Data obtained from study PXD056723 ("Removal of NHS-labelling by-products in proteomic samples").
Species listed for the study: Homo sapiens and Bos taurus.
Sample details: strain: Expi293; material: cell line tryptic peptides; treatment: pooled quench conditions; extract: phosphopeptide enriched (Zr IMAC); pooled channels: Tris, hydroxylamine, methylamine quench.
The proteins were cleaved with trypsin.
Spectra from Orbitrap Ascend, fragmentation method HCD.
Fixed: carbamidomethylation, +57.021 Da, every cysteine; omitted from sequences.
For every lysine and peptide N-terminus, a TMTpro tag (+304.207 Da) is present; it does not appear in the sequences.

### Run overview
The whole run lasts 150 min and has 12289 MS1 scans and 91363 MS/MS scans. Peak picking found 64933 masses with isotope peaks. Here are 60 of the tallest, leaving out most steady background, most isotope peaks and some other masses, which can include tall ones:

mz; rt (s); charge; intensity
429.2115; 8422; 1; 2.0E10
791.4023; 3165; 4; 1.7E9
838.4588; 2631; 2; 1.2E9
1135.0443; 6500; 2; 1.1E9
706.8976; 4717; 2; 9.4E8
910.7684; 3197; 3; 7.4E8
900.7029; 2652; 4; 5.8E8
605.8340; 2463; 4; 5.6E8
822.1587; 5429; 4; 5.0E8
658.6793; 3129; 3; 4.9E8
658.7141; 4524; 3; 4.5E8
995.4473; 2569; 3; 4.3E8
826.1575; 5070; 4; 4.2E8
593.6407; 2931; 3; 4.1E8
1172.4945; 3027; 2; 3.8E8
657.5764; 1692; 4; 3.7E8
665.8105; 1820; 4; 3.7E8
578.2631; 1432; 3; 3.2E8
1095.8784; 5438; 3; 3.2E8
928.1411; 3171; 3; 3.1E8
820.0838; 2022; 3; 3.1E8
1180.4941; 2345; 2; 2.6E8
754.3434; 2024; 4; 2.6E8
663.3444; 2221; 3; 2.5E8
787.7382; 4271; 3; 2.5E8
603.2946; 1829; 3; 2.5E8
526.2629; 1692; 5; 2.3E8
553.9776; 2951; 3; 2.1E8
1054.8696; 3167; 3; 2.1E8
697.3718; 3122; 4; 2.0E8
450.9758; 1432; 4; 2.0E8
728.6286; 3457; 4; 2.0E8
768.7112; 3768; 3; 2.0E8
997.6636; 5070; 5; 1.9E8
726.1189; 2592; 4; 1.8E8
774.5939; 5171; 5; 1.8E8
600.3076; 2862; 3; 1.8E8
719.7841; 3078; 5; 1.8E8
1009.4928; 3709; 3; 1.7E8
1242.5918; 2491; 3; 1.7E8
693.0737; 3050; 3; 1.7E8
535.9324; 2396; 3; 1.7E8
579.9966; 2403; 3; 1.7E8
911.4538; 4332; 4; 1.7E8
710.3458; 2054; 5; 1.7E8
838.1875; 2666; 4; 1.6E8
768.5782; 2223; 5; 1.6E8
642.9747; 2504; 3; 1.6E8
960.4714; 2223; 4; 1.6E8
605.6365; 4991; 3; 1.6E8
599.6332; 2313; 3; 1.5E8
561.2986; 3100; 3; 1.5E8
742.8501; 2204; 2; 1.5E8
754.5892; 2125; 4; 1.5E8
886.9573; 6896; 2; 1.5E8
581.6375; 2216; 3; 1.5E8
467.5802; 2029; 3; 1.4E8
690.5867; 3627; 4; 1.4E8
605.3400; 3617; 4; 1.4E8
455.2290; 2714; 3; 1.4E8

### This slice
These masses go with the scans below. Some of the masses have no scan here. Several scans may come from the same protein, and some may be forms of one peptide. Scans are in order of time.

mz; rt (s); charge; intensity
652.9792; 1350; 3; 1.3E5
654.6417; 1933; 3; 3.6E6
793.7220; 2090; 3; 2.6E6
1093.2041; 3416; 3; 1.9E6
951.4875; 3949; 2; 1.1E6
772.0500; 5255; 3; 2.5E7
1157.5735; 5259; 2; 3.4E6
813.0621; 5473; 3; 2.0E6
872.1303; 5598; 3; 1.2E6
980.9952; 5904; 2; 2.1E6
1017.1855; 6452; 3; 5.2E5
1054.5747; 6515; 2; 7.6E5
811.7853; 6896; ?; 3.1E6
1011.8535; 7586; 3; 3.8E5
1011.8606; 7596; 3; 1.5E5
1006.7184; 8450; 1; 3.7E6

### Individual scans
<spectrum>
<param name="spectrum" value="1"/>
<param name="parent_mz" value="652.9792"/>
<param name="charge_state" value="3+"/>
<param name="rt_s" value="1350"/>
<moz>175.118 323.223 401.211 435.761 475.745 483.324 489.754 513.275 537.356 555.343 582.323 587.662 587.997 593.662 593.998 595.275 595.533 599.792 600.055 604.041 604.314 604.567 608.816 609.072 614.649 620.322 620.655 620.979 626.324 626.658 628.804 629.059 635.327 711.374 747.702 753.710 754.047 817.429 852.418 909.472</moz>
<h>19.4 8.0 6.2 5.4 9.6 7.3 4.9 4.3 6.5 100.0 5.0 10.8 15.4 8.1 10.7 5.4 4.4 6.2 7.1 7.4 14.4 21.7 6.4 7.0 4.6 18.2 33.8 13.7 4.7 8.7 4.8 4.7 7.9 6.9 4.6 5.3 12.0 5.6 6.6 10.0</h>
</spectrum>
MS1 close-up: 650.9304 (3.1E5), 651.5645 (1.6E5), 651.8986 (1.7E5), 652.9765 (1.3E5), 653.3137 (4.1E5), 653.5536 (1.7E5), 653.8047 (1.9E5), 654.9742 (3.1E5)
Fragment matches: {"620.655": "prec-H3PO4+++ iso1", "175.118": "y1", "620.322": "prec-H3PO4+++", "909.472": "y9", "475.745": "b5-H3PO4++", "711.374": "y7", "489.754": "y10-H3PO4++", "513.275": "y5"}
Candidate peptides:
1. RRS(ph)PS(ph)PTPTPGPSR, moderate
2. RRS(ph)PSPT(ph)PTPGPSR, very weak
Too few site-determining ions to place the modification firmly.
From: Histone H3-like centromeric protein A (CENPA, P49450)

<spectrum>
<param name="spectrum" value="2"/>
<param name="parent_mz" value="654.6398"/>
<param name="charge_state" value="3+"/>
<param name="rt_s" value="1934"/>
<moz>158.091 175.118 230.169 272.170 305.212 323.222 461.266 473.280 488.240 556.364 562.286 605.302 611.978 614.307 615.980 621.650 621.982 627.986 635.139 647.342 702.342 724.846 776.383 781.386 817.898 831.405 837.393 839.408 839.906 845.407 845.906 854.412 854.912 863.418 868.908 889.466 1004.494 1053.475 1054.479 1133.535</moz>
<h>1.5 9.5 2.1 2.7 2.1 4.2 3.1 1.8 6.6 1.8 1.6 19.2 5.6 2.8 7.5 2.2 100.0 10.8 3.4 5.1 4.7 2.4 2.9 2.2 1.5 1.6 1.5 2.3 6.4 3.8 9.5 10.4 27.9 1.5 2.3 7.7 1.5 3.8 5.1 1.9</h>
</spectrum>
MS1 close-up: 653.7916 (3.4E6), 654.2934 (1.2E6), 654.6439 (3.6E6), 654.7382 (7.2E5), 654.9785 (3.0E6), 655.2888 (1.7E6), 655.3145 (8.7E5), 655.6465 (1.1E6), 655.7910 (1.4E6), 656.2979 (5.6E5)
Fragment matches: {"621.982": "prec-H3PO4+++", "175.118": "y1", "889.466": "y8", "488.240": "b7-H3PO4++", "647.342": "y6", "702.342": "y13++", "461.266": "b2-H3PO4", "776.383": "y7", "724.846": "b12-H3PO4++", "781.386": "b13-H3PO4++", "305.212": "cleaved tag", "1133.535": "y10", "473.280": "y4", "158.091": "y1-NH3", "1004.494": "y9"}
Candidate peptides:
1. S(ph)SGGREDLESSGLQR, weak
2. SS(ph)GGREDLESSGLQR, weak
Too few site-determining ions to place the modification firmly.
From: Jupiter microtubule associated homolog 1 (JPT1, Q9UK76)

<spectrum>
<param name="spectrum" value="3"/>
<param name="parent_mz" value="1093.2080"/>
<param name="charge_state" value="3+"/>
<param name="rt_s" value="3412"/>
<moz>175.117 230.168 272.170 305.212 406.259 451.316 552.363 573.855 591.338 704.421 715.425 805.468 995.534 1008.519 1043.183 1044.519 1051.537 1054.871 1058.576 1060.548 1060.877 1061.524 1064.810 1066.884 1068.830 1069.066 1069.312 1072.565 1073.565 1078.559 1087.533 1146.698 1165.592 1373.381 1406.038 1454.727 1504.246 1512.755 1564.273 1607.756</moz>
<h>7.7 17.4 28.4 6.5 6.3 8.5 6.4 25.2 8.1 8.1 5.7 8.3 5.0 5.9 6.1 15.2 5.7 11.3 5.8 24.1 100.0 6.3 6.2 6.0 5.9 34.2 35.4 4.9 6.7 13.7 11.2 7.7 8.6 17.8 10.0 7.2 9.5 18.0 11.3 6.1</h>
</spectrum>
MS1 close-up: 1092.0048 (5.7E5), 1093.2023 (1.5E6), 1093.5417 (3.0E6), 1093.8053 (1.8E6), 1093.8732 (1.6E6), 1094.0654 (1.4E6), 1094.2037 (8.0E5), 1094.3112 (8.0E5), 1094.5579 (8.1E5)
Fragment matches: {"272.170": "y2", "1060.548": "prec-H3PO4+++", "1078.559": "b8", "1087.533": "prec-NH3+++", "1165.592": "b9", "805.468": "b5", "591.338": "b3", "704.421": "b4", "175.117": "y1", "1454.727": "b23-H3PO4++", "305.212": "cleaved tag", "406.259": "b1", "1607.756": "b13", "1051.537": "y17-H3PO4++"}
Candidate peptides:
1. TANLTGTDSPETDASASLQQNKS(ph)PR, moderate
2. TANLTGTDSPETDASAS(ph)LQQNKSPR, very weak
Too few site-determining ions to place the modification firmly.
From: Partitioning defective 3 homolog B (PARD3B, Q8TEW8)

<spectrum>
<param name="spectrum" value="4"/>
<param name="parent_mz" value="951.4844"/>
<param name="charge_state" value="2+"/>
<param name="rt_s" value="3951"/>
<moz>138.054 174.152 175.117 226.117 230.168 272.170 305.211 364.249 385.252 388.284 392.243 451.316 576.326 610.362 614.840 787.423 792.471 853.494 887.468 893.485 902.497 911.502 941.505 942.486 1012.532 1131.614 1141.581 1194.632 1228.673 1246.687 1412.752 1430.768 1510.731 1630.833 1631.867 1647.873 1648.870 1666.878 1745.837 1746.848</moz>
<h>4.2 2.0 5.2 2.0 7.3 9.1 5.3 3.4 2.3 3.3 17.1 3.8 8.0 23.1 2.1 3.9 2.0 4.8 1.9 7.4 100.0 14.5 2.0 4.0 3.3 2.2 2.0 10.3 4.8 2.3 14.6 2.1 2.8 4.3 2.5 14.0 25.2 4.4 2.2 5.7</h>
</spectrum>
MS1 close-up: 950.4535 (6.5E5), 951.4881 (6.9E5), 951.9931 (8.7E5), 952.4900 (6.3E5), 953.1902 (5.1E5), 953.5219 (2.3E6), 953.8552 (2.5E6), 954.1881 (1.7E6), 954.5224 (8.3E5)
Fragment matches: {"902.497": "prec-H3PO4++", "610.362": "y5", "392.243": "b1", "1412.752": "y14-H3PO4", "1194.632": "b10-H3PO4", "272.170": "y2", "576.326": "b3", "305.211": "cleaved tag", "175.117": "y1", "1228.673": "y12-H3PO4", "942.486": "prec-H2O++", "787.423": "b6", "364.249": "a1", "1012.532": "b8", "1510.731": "y14", "385.252": "y3", "1131.614": "y11-H3PO4", "614.840": "y12-H3PO4++", "226.117": "int PQ", "792.471": "y7-H3PO4"}
Candidate peptides:
1. SPSPGGPQLS(ph)PQLPR, very strong
From: Nck-associated protein 5-like (NCKAP5L, Q9HCH0)

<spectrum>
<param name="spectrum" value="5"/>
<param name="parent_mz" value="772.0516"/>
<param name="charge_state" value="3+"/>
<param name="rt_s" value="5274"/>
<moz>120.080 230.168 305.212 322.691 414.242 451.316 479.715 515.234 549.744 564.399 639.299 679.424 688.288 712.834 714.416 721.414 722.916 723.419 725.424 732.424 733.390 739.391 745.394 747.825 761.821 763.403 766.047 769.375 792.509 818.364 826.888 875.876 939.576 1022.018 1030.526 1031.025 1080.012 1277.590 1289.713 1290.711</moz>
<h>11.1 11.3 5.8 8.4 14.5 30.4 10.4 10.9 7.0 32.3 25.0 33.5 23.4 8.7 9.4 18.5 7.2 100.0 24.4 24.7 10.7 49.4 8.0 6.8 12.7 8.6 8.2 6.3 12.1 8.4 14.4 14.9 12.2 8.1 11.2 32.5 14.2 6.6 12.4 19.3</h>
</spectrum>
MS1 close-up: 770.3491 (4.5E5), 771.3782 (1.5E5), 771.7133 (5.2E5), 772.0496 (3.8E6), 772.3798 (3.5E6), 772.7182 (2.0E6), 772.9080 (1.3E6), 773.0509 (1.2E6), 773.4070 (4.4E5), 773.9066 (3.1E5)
Fragment matches: {"739.391": "prec-H3PO4+++", "679.424": "y3", "564.399": "y2", "451.316": "y1", "639.299": "b10-H3PO4++", "688.288": "b10++", "875.876": "b13++", "826.888": "b13-H3PO4++", "761.821": "b11++", "939.576": "y5", "792.509": "y4", "120.080": "imm F", "515.234": "b6++", "479.715": "b5++", "712.834": "b11-H3PO4++", "818.364": "b12++", "322.691": "b3-H3PO4++", "766.047": "prec-H2O+++", "549.744": "b7-H2O++", "1277.590": "b10-H3PO4", "769.375": "b12-H3PO4++", "305.212": "cleaved tag"}
Candidate peptides:
1. RNS(ph)SEASSGDFLDLK, very strong
From: Jupiter microtubule associated homolog 1 (JPT1, Q9UK76)

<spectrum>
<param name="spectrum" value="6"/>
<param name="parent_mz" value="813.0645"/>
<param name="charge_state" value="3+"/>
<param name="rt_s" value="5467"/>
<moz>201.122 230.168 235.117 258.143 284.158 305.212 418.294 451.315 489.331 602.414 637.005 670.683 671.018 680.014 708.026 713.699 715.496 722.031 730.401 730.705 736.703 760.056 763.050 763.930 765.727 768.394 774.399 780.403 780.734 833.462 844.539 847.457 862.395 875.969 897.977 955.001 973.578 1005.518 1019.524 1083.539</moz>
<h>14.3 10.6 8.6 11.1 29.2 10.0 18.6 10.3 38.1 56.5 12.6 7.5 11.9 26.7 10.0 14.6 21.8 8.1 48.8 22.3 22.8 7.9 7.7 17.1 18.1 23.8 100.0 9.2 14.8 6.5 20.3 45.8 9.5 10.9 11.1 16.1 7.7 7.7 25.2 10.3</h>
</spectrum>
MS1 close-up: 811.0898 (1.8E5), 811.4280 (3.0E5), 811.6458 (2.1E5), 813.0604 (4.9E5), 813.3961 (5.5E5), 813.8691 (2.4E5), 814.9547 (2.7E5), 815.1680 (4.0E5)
Fragment matches: {"602.414": "b3", "730.401": "b10++", "847.457": "b12++", "489.331": "b2", "1019.524": "b15++", "715.496": "b4", "844.539": "b5", "418.294": "b1", "955.001": "b14++", "780.734": "prec-H3PO4+++ iso1", "201.122": "y2-H3PO4", "897.977": "b13++", "305.212": "cleaved tag", "780.403": "prec-H3PO4+++", "235.117": "int PH", "973.578": "b6"}
Candidate peptides:
1. IALLEEENSRPHTNETS(ph)L, strong
2. IALLEEENSRPHTNET(ph)SL, very weak
Too few site-determining ions to place the modification firmly.
From: Colorectal mutant cancer protein (MCC, P23508)

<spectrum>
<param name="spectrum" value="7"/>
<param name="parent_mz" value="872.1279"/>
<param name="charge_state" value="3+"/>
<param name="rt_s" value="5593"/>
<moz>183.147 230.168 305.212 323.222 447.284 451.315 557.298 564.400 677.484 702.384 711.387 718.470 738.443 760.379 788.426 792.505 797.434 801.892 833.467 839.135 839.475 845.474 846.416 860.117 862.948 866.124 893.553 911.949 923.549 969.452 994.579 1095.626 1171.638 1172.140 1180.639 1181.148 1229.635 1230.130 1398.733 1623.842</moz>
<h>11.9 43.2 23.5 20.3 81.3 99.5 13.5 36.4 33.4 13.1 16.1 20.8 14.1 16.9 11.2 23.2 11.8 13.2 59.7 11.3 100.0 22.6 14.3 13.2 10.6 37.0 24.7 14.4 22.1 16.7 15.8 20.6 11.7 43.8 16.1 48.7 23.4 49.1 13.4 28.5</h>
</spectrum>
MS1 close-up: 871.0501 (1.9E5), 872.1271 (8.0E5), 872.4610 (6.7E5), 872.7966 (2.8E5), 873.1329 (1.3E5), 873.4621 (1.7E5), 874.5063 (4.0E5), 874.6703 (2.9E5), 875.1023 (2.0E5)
Fragment matches: {"839.475": "prec-H3PO4+++", "451.315": "y1", "447.284": "b3-H3PO4++", "866.124": "prec-H2O+++", "564.400": "y2", "677.484": "y3", "1623.842": "y12", "893.553": "b3-H3PO4", "305.212": "cleaved tag", "792.505": "y4", "923.549": "y5", "1095.626": "y7", "760.379": "b8++", "969.452": "b12++", "711.387": "b8-H3PO4++", "994.579": "y6", "911.949": "b11++", "846.416": "b10++", "1398.733": "y10", "801.892": "b9-H2O++", "797.434": "b10-H3PO4++", "862.948": "b11-H3PO4++"}
Candidate peptides:
1. KSS(ph)PQSTDTAMDLLK, strong
2. KS(ph)SPQSTDTAMDLLK, very weak
Too few site-determining ions to place the modification firmly.
From: HMG domain-containing protein 4 (HMGXB4, Q9UGU5)

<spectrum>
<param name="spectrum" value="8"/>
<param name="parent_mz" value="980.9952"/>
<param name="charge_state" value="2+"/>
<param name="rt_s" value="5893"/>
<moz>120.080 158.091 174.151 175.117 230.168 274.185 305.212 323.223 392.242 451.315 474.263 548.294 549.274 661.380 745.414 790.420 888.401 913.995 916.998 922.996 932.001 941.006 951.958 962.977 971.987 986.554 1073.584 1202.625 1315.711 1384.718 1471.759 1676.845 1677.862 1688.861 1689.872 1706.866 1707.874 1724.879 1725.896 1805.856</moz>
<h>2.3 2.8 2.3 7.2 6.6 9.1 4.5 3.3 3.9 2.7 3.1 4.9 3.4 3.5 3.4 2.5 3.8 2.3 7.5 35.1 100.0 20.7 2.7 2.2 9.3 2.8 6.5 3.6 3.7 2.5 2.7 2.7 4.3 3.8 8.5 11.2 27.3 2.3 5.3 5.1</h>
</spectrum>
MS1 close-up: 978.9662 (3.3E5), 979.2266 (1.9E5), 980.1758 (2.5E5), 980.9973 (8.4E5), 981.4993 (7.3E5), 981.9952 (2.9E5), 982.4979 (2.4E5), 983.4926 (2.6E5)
Fragment matches: {"932.001": "prec-H3PO4++", "971.987": "prec-H2O++", "274.185": "y2", "175.117": "y1", "1073.584": "y10", "548.294": "b3-H3PO4", "305.212": "cleaved tag", "392.242": "b1", "888.401": "b5", "1315.711": "y12", "1202.625": "y11", "661.380": "b4-H3PO4", "745.414": "y7", "474.263": "y4", "158.091": "y1-NH3", "986.554": "y9", "1471.759": "y14-H3PO4", "1384.718": "y13-H3PO4", "790.420": "b5-H3PO4"}
Candidate peptides:
1. SSS(ph)LESLQTAVAEVR, moderate
2. SS(ph)SLESLQTAVAEVR, very weak
Too few site-determining ions to place the modification firmly.
From: Partitioning defective 3 homolog B (PARD3B, Q8TEW8)

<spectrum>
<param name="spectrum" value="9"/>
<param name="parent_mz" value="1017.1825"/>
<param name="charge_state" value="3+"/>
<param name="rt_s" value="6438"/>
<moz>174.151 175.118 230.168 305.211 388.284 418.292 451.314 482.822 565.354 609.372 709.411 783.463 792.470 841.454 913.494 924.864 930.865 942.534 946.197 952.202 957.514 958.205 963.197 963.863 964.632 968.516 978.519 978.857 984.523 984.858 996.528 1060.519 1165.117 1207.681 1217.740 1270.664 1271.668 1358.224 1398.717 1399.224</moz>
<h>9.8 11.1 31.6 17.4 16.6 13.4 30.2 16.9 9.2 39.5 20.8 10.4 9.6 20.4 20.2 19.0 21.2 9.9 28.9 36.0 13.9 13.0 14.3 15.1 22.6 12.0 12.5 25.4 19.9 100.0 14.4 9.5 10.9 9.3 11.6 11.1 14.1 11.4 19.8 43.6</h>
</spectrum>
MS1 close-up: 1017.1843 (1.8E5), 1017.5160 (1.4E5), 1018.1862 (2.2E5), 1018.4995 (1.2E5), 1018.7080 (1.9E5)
Fragment matches: {"609.372": "b7-H3PO4++", "451.314": "y1", "964.632": "b4", "709.411": "y4", "841.454": "b11-H3PO4++", "913.494": "y6", "984.523": "prec-H3PO4+++", "305.211": "cleaved tag", "482.822": "b4++", "996.528": "y7-CH4SO", "1271.668": "y9 iso1", "418.292": "b1", "1217.740": "b7-H3PO4", "1270.664": "y9", "1060.519": "b14-NH3++", "565.354": "y2"}
Candidate peptides:
1. LGGKPSS(ph)PSLS(ph)PLM(ox)GFGSNK, moderate
2. LGGKPSS(ph)PS(ph)LSPLM(ox)GFGSNK, very weak
3. LGGKPS(ph)SPSLS(ph)PLM(ox)GFGSNK, very weak
Too few site-determining ions to place the modification firmly.
From: Partitioning defective 3 homolog B (PARD3B, Q8TEW8)

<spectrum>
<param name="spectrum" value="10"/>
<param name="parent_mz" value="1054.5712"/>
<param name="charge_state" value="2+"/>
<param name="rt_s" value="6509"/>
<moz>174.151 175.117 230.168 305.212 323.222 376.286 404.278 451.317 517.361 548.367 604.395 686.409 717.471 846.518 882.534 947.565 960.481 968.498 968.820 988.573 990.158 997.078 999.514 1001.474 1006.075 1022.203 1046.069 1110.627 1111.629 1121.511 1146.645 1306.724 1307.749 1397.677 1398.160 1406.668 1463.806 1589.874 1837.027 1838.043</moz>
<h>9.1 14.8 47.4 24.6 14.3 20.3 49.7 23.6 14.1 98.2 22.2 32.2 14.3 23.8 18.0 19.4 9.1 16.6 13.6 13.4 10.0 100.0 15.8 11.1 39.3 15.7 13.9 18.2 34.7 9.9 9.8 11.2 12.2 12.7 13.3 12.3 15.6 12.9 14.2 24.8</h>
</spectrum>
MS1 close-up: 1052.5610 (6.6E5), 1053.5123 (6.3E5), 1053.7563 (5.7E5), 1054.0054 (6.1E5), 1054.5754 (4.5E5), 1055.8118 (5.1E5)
Fragment matches: {"548.367": "y2", "404.278": "b1", "305.212": "cleaved tag", "846.518": "b5", "451.317": "y1", "604.395": "b3", "376.286": "a1", "947.565": "b6", "1110.627": "b7", "717.471": "b4", "517.361": "b2", "1046.069": "prec-NH3++"}
Candidate peptides:
1. VLSLETYPVSS(ph)PK, strong
2. VLSLETYPVS(ph)SPK, very weak
Too few site-determining ions to place the modification firmly.
From: Polyamine-transporting ATPase 13A3 (ATP13A3, Q9H7F0)

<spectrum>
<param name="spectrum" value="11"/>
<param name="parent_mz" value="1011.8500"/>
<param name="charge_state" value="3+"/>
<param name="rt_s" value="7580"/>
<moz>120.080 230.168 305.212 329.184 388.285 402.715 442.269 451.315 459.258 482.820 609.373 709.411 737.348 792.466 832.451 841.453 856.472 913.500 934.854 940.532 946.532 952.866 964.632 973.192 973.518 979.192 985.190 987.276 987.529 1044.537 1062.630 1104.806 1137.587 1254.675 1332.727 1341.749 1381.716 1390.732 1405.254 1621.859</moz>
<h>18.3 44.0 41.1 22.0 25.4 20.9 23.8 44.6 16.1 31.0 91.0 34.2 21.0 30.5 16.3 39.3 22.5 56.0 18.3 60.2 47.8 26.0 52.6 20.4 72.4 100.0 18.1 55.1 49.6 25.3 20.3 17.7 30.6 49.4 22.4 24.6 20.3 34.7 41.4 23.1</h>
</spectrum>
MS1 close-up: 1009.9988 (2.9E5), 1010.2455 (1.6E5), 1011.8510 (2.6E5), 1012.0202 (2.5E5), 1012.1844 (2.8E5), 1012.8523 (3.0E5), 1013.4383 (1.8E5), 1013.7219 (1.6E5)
Fragment matches: {"979.192": "prec-H3PO4+++", "609.373": "b7-H3PO4++", "913.500": "y6", "964.632": "b4", "1254.675": "y9", "946.532": "b13-H3PO4++", "451.315": "y1", "305.212": "cleaved tag", "841.453": "b11-H3PO4++", "709.411": "y4", "482.820": "b4++", "1044.537": "y7", "856.472": "y5", "120.080": "imm F"}
Candidate peptides:
1. LGGKPSS(ph)PSLS(ph)PLMGFGSNK, moderate
2. LGGKPS(ph)SPSLS(ph)PLMGFGSNK, very weak
3. LGGKPSS(ph)PS(ph)LSPLMGFGSNK, very weak
Too few site-determining ions to place the modification firmly.
From: Partitioning defective 3 homolog B (PARD3B, Q8TEW8)

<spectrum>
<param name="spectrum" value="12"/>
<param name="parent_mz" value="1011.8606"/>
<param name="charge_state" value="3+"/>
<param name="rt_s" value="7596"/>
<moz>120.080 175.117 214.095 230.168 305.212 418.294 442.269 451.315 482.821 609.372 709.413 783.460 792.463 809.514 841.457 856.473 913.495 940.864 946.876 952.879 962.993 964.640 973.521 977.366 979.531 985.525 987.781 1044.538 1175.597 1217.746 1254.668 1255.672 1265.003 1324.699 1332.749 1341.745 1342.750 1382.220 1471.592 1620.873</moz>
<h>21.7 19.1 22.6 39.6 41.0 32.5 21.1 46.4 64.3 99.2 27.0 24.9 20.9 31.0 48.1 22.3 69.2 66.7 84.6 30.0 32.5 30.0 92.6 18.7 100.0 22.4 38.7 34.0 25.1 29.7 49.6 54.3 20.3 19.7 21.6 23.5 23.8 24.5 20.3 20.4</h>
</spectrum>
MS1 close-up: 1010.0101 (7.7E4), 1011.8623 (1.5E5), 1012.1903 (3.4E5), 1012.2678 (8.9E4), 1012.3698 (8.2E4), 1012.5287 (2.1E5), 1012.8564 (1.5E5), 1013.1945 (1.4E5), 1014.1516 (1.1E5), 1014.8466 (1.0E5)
Fragment matches: {"609.372": "b7-H3PO4++", "913.495": "y6", "482.821": "b4++", "1255.672": "y9 iso1", "1254.668": "y9", "841.457": "b11-H3PO4++", "451.315": "y1", "305.212": "cleaved tag", "1044.538": "y7", "418.294": "b1", "964.640": "b4", "1217.746": "b7-H3PO4", "709.413": "y4", "856.473": "y5", "120.080": "imm F", "1620.873": "y13-H3PO4"}
Candidate peptides:
1. LGGKPSS(ph)PSLS(ph)PLMGFGSNK, moderate
2. LGGKPS(ph)SPSLS(ph)PLMGFGSNK, very weak
3. LGGKPSS(ph)PS(ph)LSPLMGFGSNK, very weak
Too few site-determining ions to place the modification firmly.
From: Partitioning defective 3 homolog B (PARD3B, Q8TEW8)

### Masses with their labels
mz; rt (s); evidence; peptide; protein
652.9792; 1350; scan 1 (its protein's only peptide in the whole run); RRS(ph)PS(ph)PTPTPGPSR (site uncertain); CENPA (rests on one peptide)
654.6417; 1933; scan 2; S(ph)SGGREDLESSGLQR (site uncertain); JPT1
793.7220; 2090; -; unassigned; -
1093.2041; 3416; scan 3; TANLTGTDSPETDASASLQQNKS(ph)PR (site uncertain); PARD3B
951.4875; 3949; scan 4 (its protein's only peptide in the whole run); SPSPGGPQLS(ph)PQLPR; NCKAP5L (rests on one peptide)
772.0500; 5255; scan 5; RNS(ph)SEASSGDFLDLK; JPT1
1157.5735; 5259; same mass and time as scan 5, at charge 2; RNS(ph)SEASSGDFLDLK; JPT1
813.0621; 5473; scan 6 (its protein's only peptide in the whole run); IALLEEENSRPHTNETS(ph)L (site uncertain); MCC (rests on one peptide)
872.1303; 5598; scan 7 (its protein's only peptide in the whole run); KSS(ph)PQSTDTAMDLLK (site uncertain); HMGXB4 (rests on one peptide)
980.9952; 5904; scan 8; SSS(ph)LESLQTAVAEVR (site uncertain); PARD3B
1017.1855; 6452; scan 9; LGGKPSS(ph)PSLS(ph)PLM(ox)GFGSNK (site uncertain); PARD3B
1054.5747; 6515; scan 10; VLSLETYPVSS(ph)PK (site uncertain); ATP13A3
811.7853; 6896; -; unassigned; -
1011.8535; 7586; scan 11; LGGKPSS(ph)PSLS(ph)PLMGFGSNK (site uncertain); PARD3B
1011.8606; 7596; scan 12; LGGKPSS(ph)PSLS(ph)PLMGFGSNK (site uncertain); PARD3B
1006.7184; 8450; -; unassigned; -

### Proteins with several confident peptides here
- Scans 2 and 5: 2 peptides of Jupiter microtubule associated homolog 1 (JPT1, Q9UK76). These scans cover residues 70-99 of its 154 residues.
- Scans 3, 8, 9, 11 and 12: 3 peptides of Partitioning defective 3 homolog B (PARD3B, Q8TEW8). These scans cover residues 330-354, 358-377 and 744-758 of its 1205 residues.